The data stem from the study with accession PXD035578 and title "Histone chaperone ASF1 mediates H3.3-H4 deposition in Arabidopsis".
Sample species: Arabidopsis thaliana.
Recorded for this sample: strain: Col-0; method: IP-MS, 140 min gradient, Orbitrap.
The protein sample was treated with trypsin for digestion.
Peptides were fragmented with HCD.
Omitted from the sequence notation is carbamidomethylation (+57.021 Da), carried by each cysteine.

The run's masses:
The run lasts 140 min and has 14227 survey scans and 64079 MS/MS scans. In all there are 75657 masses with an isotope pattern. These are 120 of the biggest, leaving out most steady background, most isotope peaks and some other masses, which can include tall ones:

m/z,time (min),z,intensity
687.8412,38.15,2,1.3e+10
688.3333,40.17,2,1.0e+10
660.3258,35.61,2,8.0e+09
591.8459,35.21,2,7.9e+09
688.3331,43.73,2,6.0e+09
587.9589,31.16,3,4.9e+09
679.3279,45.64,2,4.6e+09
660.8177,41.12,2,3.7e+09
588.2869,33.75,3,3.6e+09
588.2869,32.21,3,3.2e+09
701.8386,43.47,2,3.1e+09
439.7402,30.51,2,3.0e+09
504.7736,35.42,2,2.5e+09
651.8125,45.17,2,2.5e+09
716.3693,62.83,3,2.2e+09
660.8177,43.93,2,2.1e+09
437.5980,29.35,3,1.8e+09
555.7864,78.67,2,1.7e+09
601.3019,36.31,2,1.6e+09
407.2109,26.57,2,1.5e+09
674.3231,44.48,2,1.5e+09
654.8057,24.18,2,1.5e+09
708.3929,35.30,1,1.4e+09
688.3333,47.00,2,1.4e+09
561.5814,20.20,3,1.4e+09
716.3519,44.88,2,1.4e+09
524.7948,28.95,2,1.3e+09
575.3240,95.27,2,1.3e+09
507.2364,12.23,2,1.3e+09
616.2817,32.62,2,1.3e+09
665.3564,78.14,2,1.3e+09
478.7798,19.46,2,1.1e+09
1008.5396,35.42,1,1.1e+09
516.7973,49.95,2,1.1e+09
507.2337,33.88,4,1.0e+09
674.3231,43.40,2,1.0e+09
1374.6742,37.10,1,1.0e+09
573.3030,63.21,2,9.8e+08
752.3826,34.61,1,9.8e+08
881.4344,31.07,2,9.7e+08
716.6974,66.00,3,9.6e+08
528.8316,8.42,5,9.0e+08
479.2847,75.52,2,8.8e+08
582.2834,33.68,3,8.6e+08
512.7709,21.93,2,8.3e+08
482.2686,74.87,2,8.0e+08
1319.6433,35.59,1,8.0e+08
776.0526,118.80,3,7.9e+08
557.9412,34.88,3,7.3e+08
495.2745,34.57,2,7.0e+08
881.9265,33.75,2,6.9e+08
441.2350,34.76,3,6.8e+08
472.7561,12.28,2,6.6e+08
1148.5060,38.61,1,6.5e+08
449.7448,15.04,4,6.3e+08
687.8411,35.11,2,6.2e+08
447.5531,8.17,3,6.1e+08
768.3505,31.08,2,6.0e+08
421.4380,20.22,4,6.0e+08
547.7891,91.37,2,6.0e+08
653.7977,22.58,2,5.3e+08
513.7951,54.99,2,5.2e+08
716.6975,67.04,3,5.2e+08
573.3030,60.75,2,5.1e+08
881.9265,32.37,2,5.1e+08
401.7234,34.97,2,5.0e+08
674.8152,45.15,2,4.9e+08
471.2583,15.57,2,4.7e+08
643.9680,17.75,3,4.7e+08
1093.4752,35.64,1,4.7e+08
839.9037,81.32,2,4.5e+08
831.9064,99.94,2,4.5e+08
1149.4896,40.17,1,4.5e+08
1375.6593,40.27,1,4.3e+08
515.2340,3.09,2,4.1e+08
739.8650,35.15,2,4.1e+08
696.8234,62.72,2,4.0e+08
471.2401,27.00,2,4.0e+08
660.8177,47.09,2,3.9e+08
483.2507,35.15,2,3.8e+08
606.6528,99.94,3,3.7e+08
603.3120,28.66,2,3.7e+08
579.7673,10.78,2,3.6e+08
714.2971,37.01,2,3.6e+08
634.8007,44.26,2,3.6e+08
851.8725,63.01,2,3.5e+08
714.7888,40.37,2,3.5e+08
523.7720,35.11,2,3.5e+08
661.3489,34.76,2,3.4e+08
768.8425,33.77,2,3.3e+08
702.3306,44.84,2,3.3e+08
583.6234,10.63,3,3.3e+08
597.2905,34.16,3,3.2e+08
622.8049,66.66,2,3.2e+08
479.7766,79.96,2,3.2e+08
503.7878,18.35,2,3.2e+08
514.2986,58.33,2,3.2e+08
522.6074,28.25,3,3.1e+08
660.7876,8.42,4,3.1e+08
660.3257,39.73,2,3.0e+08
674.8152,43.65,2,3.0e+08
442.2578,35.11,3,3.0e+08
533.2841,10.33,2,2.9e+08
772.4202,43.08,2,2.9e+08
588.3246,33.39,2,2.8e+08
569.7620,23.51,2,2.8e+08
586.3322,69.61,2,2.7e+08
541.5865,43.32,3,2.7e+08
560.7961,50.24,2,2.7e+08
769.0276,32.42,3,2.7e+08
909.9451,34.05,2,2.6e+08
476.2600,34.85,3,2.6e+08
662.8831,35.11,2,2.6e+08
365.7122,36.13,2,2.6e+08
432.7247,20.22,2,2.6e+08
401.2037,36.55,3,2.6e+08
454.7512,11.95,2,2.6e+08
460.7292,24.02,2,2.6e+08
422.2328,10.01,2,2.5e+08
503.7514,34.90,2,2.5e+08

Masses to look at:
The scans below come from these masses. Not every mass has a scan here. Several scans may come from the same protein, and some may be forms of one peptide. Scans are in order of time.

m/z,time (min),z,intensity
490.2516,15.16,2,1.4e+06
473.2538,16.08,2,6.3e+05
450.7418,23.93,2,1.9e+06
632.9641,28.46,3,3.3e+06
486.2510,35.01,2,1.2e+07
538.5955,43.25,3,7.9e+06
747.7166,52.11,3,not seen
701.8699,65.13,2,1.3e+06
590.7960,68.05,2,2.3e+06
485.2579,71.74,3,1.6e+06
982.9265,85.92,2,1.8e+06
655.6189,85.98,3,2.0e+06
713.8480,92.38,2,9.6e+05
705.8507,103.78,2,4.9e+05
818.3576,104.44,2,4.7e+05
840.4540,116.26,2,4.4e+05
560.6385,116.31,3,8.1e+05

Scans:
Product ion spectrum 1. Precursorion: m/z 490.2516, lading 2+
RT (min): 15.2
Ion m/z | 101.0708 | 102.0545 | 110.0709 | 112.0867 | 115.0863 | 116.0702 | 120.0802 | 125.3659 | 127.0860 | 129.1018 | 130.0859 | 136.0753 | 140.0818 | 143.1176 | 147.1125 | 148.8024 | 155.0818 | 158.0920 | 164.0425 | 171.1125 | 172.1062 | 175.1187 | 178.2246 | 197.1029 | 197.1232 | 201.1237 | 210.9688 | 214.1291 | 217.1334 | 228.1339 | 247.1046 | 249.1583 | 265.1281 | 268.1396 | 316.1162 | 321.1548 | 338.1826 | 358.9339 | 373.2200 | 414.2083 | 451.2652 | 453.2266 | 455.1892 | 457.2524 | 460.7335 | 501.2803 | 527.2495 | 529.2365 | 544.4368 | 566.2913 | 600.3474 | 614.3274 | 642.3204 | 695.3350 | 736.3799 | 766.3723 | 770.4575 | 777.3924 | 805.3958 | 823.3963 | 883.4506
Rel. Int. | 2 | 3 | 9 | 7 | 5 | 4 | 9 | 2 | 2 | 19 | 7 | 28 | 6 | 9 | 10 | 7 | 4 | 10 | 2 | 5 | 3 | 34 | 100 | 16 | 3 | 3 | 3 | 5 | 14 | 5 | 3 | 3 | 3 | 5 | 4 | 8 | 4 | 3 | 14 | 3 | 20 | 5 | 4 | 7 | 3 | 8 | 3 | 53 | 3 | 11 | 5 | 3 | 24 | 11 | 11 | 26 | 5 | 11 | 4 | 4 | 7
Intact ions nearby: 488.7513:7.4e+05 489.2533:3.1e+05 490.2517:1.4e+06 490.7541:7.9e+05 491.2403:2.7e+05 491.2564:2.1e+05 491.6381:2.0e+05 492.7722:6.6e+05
Best hit: GRAEDLYR (0.99)
Peak identities: y1 at 175.1187; y2 at 338.1826; y3 at 451.2652; y4 at 566.2913; y5 at 695.3350; y6 at 766.3723; b2 at 214.1291; b4 at 414.2083; b5 at 529.2365; b6 at 642.3204; y1-NH3 at 158.0920; y2-NH3 at 321.1548; y7-NH3++ at 453.2266; b2-NH3 at 197.1029; b3-NH3 at 268.1396; a6 at 614.3274; internal AED at 316.1162; E immonium at 102.0545; R-NH3 immonium at 112.0867; Y immonium at 136.0753

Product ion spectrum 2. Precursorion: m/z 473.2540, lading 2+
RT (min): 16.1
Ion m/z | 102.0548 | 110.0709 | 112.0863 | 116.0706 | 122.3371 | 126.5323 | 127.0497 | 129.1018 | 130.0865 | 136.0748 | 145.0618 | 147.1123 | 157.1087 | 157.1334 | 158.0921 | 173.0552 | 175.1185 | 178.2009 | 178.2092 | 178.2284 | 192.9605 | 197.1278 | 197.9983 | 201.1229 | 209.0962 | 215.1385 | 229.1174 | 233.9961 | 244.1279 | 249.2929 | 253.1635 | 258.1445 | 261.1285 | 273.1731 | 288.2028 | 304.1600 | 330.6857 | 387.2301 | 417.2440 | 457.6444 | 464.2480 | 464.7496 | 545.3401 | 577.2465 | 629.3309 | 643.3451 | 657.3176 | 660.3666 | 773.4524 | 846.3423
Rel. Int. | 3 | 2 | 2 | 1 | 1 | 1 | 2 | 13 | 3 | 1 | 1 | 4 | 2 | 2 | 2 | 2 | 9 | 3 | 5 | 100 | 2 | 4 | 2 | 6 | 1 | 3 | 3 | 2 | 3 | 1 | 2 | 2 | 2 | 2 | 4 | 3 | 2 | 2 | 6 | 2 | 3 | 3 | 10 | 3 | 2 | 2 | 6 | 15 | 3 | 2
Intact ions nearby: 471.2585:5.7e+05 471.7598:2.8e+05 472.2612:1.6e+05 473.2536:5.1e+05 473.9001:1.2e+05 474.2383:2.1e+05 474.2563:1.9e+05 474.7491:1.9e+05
Best hit: GDIDKIER (0.99)
Peak identities: y1 at 175.1185; y2 at 304.1600; y3 at 417.2440; y4 at 545.3401; y4++ at 273.1731; y5 at 660.3666; y5++ at 330.6857; y6 at 773.4524; y6++ at 387.2301; b2 at 173.0552; y1-H2O at 157.1087; y1-NH3 at 158.0921; y5-NH3 at 643.3451; a2 at 145.0618; a3 at 258.1445; parent-H2O++ at 464.2480; E immonium at 102.0548; R-NH3 immonium at 112.0863; parent-H2O++ iso1 at 464.7496

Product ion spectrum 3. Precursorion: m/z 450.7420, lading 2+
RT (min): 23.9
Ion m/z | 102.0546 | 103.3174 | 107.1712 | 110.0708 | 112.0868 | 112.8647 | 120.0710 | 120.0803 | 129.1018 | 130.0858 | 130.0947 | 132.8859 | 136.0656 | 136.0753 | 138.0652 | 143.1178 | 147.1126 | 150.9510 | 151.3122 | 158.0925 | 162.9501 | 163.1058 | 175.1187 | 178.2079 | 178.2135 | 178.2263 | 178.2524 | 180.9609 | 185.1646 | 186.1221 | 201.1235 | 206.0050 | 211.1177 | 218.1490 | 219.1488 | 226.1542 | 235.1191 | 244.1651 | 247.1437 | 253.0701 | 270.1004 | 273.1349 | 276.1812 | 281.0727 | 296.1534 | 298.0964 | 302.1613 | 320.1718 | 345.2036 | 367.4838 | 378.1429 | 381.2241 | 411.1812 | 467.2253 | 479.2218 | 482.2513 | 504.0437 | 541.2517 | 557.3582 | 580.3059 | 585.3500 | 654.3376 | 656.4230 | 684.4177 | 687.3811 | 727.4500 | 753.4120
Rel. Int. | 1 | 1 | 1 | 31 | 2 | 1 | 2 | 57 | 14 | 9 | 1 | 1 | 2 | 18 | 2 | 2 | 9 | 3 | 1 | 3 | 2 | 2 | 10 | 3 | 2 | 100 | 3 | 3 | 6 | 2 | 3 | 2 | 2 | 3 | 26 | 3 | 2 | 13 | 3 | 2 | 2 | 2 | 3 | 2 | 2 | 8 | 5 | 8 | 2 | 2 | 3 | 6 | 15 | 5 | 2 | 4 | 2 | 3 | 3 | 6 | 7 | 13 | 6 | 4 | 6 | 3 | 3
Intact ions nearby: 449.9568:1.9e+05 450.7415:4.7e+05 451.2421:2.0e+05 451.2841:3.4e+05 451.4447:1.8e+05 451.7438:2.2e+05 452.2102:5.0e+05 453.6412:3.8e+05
Best hit: FVLCHPK (0.99)
Peak identities: y1 at 147.1126; y2 at 244.1651; y3 at 381.2241; y4 at 541.2517; y5 at 654.3376; y6 at 753.4120; b2 at 247.1437; y1-H2O at 129.1018; y1-NH3 at 130.0858; y2-H2O at 226.1542; a2 at 219.1488; internal LCH at 411.1812; H immonium at 110.0708; F immonium at 120.0803

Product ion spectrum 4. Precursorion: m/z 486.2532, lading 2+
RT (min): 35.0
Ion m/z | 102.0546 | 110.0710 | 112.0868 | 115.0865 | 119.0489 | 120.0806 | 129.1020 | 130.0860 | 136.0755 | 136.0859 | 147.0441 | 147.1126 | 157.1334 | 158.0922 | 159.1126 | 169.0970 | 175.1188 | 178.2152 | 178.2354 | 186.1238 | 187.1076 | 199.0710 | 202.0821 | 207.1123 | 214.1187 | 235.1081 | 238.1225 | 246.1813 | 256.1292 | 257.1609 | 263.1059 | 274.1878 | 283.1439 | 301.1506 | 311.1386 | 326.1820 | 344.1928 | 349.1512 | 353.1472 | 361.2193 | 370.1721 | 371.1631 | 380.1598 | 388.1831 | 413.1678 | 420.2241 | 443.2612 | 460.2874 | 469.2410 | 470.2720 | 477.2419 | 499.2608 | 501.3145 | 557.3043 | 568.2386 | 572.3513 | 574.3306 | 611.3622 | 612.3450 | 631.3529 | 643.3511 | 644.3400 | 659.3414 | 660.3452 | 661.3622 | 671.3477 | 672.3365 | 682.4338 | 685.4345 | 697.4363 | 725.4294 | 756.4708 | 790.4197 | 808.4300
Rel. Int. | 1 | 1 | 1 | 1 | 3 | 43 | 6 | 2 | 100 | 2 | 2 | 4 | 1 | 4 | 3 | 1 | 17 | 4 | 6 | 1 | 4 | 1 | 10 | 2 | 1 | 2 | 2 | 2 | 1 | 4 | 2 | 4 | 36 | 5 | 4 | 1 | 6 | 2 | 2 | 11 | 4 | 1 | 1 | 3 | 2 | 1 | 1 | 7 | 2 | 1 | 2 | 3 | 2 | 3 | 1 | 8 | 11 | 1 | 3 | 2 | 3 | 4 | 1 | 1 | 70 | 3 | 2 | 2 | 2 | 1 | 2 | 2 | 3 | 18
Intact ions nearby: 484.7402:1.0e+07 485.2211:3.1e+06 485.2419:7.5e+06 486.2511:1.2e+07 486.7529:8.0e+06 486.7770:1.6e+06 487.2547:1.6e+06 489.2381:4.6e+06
Best hit: YFSNVSVR (0.99)
Peak identities: y1 at 175.1188; y2 at 274.1878; y3 at 361.2193; y4 at 460.2874; y5 at 574.3306; y6 at 661.3622; y7 at 808.4300; b2 at 311.1386; y1-NH3 at 158.0922; y2-NH3 at 257.1609; y3-NH3 at 344.1928; y4-NH3 at 443.2612; y5-NH3 at 557.3043; y6-H2O at 643.3511; y6-NH3 at 644.3400; y7-H2O at 790.4197; b3-H2O at 380.1598; a2 at 283.1439; a3 at 370.1721; parent-H2O++ at 477.2419; internal VS-CO at 159.1126; internal VS-H2O at 169.0970; internal NV-CO at 186.1238; internal VS at 187.1076; internal SN at 202.0821; internal FS-CO at 207.1123; internal NV at 214.1187; internal FS at 235.1081; internal SNV at 301.1506; internal FSN at 349.1512; internal SNVS at 388.1831; R-NH3 immonium at 112.0868; F immonium at 120.0806; Y immonium at 136.0755

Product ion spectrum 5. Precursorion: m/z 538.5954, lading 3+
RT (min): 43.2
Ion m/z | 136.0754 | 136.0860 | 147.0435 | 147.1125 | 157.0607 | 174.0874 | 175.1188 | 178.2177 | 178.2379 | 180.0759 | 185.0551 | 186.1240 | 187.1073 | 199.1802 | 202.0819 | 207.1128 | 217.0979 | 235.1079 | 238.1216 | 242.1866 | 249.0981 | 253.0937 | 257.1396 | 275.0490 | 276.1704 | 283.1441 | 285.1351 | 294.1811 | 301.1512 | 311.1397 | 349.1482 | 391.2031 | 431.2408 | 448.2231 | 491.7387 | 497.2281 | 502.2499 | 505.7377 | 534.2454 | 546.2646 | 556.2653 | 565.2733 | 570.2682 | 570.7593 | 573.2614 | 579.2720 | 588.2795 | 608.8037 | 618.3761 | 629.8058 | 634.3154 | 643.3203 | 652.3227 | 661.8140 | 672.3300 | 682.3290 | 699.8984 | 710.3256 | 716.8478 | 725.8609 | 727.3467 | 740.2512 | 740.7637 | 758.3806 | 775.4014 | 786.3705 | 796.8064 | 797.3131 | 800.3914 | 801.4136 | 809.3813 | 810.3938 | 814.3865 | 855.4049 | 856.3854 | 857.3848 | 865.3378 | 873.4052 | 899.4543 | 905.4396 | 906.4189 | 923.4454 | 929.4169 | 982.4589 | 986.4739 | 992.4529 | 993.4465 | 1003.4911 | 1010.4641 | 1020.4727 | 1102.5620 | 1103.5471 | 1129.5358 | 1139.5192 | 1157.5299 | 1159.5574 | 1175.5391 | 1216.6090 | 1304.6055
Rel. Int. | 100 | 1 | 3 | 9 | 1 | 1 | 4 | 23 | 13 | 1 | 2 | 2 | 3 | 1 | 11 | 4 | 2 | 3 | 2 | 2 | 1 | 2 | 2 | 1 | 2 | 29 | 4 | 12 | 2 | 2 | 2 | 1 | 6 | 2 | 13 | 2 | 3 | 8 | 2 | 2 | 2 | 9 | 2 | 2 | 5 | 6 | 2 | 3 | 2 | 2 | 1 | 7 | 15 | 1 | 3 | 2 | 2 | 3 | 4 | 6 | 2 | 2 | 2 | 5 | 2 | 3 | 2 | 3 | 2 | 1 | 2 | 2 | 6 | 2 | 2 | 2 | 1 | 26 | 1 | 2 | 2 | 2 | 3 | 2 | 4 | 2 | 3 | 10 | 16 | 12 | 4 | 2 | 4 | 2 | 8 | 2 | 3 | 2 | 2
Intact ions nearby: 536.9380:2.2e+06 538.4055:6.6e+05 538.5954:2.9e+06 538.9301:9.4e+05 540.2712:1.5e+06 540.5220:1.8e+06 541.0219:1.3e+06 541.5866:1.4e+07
Against scan 4, the neutral mass is about 642.27 Da heavier. Shared peaks include scan 4's b2. Shifted by that mass: scan 4's y3 to 1003.4911 (y8 here), y4 to 1102.5620 (y9 here), y5 to 1216.6090 (y10 here).
Best hit: YFSNVSVRDDHFK (0.99)
Peak identities: y1 at 147.1125; y2 at 294.1811; y3 at 431.2408; y4 at 546.2646; y8 at 1003.4911; y8++ at 502.2499; y9 at 1102.5620; y10 at 1216.6090; y10++ at 608.8037; y11++ at 652.3227; y12++ at 725.8609; b2 at 311.1397; y2-H2O at 276.1704; y8-NH3 at 986.4739; y11-H2O++ at 643.3203; y12-H2O++ at 716.8478; a2 at 283.1441; internal SN-CO at 174.0874; internal VS at 187.1073; internal SN at 202.0819; internal FS-CO at 207.1128; internal FS-H2O at 217.0979; internal FS at 235.1079; internal DH at 253.0937; internal HF-CO at 257.1396; internal HF at 285.1351; internal SNV at 301.1512; internal FSN at 349.1482; Y immonium at 136.0754

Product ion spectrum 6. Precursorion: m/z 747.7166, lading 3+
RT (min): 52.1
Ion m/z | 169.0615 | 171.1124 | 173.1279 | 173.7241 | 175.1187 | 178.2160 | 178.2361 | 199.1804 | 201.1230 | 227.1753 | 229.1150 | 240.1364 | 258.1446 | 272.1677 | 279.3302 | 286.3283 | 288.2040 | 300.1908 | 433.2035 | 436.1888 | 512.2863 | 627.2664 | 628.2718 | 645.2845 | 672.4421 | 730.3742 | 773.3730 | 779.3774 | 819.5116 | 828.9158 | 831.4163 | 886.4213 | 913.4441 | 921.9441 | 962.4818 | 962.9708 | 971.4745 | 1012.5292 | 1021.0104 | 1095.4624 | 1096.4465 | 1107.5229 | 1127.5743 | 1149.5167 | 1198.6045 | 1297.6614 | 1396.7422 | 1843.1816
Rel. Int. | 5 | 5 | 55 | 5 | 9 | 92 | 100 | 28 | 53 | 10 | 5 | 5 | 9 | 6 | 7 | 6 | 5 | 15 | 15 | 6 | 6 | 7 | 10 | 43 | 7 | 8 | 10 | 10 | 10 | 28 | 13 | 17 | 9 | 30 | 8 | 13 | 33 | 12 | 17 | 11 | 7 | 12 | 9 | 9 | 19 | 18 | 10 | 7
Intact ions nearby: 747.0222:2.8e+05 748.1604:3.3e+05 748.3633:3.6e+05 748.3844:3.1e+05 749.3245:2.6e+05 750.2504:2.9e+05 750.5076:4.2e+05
Best hit: SLVVADVPRDESSIKPDNGDK (0.90)
Peak identities: y4 at 433.2035; y6 at 645.2845; y7 at 773.3730; y14++ at 779.3774; y15++ at 828.9158; y16++ at 886.4213; y17++ at 921.9441; y18++ at 971.4745; y19++ at 1021.0104; b2 at 201.1230; b3 at 300.1908; y6-H2O at 627.2664; y18-NH3++ at 962.9708; a2 at 173.1279; internal VA at 171.1124

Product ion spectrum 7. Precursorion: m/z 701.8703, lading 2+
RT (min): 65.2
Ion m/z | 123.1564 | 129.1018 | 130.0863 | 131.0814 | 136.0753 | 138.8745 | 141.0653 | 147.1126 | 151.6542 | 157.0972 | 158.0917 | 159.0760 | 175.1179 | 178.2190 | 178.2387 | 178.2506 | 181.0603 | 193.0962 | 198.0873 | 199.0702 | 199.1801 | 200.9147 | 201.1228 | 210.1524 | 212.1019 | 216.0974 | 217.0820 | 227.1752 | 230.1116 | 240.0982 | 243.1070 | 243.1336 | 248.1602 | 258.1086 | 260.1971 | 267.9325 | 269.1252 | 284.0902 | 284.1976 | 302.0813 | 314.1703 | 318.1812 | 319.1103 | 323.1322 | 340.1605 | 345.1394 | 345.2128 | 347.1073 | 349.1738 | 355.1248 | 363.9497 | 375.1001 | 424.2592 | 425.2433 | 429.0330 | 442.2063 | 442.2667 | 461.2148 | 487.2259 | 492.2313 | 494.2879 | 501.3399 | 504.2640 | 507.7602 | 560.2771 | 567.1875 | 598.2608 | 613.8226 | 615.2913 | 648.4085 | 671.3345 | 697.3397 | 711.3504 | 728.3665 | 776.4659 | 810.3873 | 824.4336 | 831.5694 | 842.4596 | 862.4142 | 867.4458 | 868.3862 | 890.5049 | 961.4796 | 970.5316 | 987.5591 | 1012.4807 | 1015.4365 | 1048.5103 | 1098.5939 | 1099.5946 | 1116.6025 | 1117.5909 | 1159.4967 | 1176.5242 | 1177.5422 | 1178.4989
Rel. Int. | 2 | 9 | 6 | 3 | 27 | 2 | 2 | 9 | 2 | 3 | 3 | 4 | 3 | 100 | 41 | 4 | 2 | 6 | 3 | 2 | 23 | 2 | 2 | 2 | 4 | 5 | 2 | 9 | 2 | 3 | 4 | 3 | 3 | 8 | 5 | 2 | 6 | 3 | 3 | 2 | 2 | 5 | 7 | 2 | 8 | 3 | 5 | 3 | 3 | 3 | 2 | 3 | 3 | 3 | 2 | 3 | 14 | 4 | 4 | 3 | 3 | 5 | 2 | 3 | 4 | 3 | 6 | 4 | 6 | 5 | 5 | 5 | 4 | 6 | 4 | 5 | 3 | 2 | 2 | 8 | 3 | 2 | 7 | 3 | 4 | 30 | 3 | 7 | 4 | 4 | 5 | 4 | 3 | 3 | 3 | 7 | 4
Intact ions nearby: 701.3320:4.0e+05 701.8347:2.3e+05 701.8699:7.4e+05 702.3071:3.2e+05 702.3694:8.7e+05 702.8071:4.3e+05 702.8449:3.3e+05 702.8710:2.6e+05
Best hit: ASQEPNQFQLLK (0.99)
Peak identities: y1 at 147.1126; y2 at 260.1971; y4 at 501.3399; y5 at 648.4085; y6 at 776.4659; y7 at 890.5049; y8 at 987.5591; y8++ at 494.2879; y9 at 1116.6025; b2 at 159.0760; y1-H2O at 129.1018; y1-NH3 at 130.0863; y8-NH3 at 970.5316; y9-H2O at 1098.5939; y10-H2O++ at 613.8226; b2-H2O at 141.0653; b3-H2O at 269.1252; a2 at 131.0814; y9-H2O iso1 at 1099.5946

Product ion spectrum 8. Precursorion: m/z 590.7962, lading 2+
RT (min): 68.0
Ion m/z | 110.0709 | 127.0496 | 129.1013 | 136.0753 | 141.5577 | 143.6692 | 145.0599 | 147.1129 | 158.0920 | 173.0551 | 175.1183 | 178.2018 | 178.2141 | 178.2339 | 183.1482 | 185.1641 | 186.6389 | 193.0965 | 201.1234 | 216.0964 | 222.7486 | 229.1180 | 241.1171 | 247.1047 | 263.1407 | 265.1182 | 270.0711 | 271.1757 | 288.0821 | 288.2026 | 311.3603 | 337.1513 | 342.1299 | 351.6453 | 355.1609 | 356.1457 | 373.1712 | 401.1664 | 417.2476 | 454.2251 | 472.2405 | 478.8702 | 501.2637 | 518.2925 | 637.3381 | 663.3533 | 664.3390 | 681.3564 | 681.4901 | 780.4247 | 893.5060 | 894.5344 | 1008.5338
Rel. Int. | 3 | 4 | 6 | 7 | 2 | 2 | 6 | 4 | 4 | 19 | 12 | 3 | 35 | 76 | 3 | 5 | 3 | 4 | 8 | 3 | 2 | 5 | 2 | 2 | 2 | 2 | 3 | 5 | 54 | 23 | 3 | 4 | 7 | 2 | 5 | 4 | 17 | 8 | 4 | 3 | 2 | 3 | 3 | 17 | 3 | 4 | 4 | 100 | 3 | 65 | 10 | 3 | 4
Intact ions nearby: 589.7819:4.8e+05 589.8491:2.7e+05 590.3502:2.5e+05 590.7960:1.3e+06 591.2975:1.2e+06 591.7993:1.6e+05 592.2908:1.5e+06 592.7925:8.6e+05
Best hit: GDDLVYTELR (0.99)
Peak identities: y1 at 175.1183; y2 at 288.2026; y3 at 417.2476; y4 at 518.2925; y5 at 681.3564; y6 at 780.4247; y7 at 893.5060; y8 at 1008.5338; b2 at 173.0551; b3 at 288.0821; b4 at 401.1664; y1-NH3 at 158.0920; y2-NH3 at 271.1757; y4-NH3 at 501.2637; b3-H2O at 270.0711; a2 at 145.0599; a4 at 373.1712; internal DL-CO at 201.1234; internal DL at 229.1180; internal VY at 263.1407; internal YT at 265.1182; Y immonium at 136.0753

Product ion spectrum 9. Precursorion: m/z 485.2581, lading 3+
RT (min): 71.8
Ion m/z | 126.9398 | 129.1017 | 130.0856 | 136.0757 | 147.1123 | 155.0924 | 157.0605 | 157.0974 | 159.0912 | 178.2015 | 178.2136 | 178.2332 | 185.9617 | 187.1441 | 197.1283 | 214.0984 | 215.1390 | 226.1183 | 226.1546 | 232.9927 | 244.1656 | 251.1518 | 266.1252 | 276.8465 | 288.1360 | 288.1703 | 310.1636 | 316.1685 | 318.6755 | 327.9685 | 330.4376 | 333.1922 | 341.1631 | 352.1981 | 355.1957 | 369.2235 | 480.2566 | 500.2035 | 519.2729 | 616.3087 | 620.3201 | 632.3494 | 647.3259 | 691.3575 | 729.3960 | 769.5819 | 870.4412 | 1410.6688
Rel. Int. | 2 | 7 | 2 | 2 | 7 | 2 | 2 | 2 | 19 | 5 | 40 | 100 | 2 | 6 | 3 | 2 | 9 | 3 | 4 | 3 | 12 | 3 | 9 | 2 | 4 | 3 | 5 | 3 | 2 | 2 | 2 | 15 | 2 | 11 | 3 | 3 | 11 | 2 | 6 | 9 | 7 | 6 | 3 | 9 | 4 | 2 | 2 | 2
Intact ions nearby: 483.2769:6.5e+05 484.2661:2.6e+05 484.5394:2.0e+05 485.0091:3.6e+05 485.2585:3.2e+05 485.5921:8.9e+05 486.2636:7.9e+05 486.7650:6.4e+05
Best hit: TLHQPSVATWWK (0.99)
Peak identities: y1 at 147.1123; y2 at 333.1922; y3 at 519.2729; y4 at 620.3201; y5 at 691.3575; b2 at 215.1390; b3 at 352.1981; b4 at 480.2566; y1-H2O at 129.1017; y1-NH3 at 130.0856; y2-NH3 at 316.1685; b2-H2O at 197.1283; a2 at 187.1441; internal PSVA at 355.1957; W immonium at 159.0912

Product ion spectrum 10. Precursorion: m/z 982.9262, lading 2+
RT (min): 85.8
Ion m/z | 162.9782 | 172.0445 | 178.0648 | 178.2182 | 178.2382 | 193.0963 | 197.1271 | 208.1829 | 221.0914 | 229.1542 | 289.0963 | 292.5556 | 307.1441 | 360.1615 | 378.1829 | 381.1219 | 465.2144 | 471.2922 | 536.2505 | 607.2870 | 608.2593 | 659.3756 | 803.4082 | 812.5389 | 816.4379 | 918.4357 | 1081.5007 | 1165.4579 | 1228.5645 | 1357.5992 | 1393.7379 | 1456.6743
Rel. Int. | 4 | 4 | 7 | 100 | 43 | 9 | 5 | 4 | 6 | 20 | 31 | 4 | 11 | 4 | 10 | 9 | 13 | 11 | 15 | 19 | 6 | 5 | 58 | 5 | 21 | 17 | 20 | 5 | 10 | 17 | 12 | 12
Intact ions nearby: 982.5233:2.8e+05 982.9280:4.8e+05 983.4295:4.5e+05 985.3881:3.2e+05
Best hit: GYCQVEFYDPVAASACK (0.99)
Peak identities: y2 at 307.1441; y3 at 378.1829; y4 at 465.2144; y5 at 536.2505; y6 at 607.2870; y8 at 803.4082; y9 at 918.4357; y10 at 1081.5007; y11 at 1228.5645; y12 at 1357.5992; y13 at 1456.6743; b2 at 221.0914; b3 at 381.1219; b5 at 608.2593; a2 at 193.0963; internal PV at 197.1271; internal CQ at 289.0963

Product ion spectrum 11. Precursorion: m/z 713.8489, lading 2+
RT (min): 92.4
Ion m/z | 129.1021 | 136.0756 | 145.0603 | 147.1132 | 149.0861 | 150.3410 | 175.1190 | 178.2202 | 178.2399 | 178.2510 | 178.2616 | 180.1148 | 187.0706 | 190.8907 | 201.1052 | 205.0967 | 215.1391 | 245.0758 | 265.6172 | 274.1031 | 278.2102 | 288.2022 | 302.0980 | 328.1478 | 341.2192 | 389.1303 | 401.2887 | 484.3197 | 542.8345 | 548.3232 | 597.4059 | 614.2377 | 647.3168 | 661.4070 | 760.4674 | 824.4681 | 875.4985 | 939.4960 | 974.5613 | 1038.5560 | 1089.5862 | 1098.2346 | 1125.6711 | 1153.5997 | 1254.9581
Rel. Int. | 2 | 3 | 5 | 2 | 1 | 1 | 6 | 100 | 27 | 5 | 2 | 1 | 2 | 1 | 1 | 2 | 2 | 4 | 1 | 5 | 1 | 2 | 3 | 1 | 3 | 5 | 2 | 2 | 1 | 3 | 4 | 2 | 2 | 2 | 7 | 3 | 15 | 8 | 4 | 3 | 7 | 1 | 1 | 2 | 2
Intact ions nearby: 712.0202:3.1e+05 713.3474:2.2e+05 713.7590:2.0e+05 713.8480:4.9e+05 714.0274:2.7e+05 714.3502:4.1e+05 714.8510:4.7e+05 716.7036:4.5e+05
Best hit: SGEDVDYIM(ox)LIR (0.99)
Peak identities: y1 at 175.1190; y2 at 288.2022; y3 at 401.2887; y4 at 548.3232; y5 at 661.4070; y6 at 824.4681; y7 at 939.4960; y8 at 1038.5560; y9 at 1153.5997; b2 at 145.0603; b3 at 274.1031; b4 at 389.1303; y5-CH4SO at 597.4059; y6-CH4SO at 760.4674; y7-CH4SO at 875.4985; y8-CH4SO at 974.5613; y9-CH4SO at 1089.5862; Y immonium at 136.0756

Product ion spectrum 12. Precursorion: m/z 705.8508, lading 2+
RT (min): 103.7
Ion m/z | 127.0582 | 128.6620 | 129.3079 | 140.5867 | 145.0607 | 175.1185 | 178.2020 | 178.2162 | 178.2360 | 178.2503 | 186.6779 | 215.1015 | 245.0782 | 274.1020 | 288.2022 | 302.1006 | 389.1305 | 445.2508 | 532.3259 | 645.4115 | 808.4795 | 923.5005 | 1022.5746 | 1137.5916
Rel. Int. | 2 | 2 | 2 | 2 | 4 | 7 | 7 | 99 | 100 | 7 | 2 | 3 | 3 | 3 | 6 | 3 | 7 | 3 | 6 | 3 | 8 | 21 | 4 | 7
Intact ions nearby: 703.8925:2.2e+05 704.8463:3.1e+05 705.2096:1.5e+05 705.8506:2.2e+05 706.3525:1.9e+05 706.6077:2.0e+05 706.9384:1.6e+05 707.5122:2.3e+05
Relative to scan 11, the neutral mass is about 16.00 Da lighter. Shared peaks include that scan's b2, b3, b4, y1 and y2. Moved by the same mass: scan 11's y4 to 532.3259, y5 to 645.4115, y6 to 808.4795, y7 to 923.5005, y8 to 1022.5746.
Best hit: SGEDVDYIMLIR (0.99)
Peak identities: y1 at 175.1185; y2 at 288.2022; y4 at 532.3259; y5 at 645.4115; y6 at 808.4795; y7 at 923.5005; y8 at 1022.5746; y9 at 1137.5916; b2 at 145.0607; b3 at 274.1020; b4 at 389.1305; internal GED at 302.1006

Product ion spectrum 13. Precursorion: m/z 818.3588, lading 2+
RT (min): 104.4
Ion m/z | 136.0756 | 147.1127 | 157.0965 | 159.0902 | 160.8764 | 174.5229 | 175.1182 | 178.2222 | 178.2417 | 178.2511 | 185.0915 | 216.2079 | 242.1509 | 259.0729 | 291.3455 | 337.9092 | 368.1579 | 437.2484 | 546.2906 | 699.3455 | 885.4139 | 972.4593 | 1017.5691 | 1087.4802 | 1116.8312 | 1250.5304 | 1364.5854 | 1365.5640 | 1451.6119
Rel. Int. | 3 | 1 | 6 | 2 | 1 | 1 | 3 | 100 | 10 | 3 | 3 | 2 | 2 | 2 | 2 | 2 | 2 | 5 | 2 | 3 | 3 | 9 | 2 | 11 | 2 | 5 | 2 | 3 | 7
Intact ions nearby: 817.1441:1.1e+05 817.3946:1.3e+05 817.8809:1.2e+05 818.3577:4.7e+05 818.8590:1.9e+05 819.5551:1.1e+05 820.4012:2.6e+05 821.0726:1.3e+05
Best hit: SPSNYDSWFDYVR (0.99)
Peak identities: y1 at 175.1182; y3 at 437.2484; y5 at 699.3455; y6 at 885.4139; y7 at 972.4593; y8 at 1087.4802; y9 at 1250.5304; y10 at 1364.5854; y11 at 1451.6119; b2 at 185.0915; b4-H2O at 368.1579; a2 at 157.0965; Y immonium at 136.0756; W immonium at 159.0902

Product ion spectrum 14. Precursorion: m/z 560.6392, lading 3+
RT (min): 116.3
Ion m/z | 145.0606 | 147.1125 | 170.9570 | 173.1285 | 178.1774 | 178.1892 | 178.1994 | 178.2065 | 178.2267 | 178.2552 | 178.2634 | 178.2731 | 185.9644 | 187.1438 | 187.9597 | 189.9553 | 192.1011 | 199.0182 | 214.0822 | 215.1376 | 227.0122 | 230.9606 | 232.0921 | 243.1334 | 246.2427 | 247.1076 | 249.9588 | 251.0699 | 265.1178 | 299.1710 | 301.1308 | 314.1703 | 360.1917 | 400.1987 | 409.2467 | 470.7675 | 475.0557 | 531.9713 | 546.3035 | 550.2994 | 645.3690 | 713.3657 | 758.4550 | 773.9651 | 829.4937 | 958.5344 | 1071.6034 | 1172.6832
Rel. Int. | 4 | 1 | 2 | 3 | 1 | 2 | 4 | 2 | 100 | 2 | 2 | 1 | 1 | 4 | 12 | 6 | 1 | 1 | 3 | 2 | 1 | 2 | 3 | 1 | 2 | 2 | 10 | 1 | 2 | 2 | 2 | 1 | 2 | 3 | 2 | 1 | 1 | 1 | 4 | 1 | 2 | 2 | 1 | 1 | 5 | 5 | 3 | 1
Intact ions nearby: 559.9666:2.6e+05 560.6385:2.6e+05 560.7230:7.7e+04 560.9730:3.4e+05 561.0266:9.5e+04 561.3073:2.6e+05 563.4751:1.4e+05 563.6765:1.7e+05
Best hit: SGSLYTLEALVHYVK (0.99)
Peak identities: y1 at 147.1125; y3 at 409.2467; y4 at 546.3035; y5 at 645.3690; y6 at 758.4550; y7 at 829.4937; y8 at 958.5344; b2 at 145.0606; b3 at 232.0921; y8-H2O++ at 470.7675; b3-H2O at 214.0822

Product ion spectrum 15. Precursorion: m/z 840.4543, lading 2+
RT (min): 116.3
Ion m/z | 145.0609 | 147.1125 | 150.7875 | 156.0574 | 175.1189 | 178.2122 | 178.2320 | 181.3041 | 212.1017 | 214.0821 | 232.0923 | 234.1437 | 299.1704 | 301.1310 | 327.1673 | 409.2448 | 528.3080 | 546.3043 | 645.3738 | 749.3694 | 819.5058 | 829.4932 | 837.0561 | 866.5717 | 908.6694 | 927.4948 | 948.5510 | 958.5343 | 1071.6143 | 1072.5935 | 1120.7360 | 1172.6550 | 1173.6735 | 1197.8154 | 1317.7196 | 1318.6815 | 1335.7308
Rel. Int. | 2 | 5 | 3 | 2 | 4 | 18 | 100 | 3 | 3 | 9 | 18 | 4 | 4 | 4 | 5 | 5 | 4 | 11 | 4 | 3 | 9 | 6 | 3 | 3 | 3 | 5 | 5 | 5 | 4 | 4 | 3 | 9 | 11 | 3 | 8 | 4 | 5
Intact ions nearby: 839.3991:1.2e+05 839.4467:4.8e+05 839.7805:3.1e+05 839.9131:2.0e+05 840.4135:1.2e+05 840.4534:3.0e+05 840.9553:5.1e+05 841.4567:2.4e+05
Same neutral mass as scan 14, at another charge and at about the same time. Recurring here: scan 14's b2, b3, y1, y3, y4, y5, y7 and y8.
Best hit: SGSLYTLEALVHYVK (0.99)
Peak identities: y1 at 147.1125; y3 at 409.2448; y4 at 546.3043; y5 at 645.3738; y7 at 829.4932; y8 at 958.5343; y9 at 1071.6143; y11 at 1335.7308; b2 at 145.0609; b3 at 232.0923; y11-H2O at 1317.7196; b3-H2O at 214.0821; b4-H2O at 327.1673

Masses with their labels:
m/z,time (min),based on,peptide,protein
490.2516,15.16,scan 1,GRAEDLYR,Cell cycle control crn (Crooked neck) protein-like (Q8GTX9)
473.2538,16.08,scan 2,GDIDKIER,CDC73
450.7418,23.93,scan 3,FVLCHPK,Cell cycle control crn (Crooked neck) protein-like (Q8GTX9)
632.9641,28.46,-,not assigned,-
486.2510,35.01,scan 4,YFSNVSVR,Expressed protein (Q9SJL4)
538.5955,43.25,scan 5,YFSNVSVRDDHFK,Expressed protein (Q9SJL4)
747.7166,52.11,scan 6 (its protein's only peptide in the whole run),SLVVADVPRDESSIKPDNGDK,hypothetical protein (A0A7G2ED07) (rests on one peptide)
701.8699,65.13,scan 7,ASQEPNQFQLLK,EXO
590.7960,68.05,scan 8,GDDLVYTELR,Expressed protein (Q9SJL4)
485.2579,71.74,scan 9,TLHQPSVATWWK,EXO
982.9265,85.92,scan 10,GYCQVEFYDPVAASACK,hypothetical protein (A0A654GBI9)
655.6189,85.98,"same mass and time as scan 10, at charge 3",GYCQVEFYDPVAASACK,hypothetical protein (A0A654GBI9)
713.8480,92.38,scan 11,SGEDVDYIM(ox)LIR,CDC73
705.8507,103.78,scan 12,SGEDVDYIMLIR,CDC73
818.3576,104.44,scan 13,SPSNYDSWFDYVR,Cell cycle control crn (Crooked neck) protein-like (Q8GTX9)
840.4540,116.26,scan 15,SGSLYTLEALVHYVK,CDC73
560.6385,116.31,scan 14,SGSLYTLEALVHYVK,CDC73

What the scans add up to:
- Scans 1, 3 and 13: 3 peptides of Cell cycle control crn (Crooked neck) protein-like (Q8GTX9). These scans cover residues 219-225, 296-303 and 337-349 of its 705 residues.
- Scans 2, 11, 12, 14 and 15: 3 peptides of Protein CDC73 homolog (CDC73, Q9LJ87). These scans cover residues 14-21, 46-60 and 149-160 of its 415 residues.
- Scans 4, 5 and 8: 3 peptides of Expressed protein (At2g36930, Q9SJL4). These scans cover residues 28-37 and 66-78 of its 198 residues.
- Scans 7 and 9: 2 peptides of Protein EXORDIUM (EXO, Q9ZPE7). These scans cover residues 25-36 and 81-92 of its 314 residues.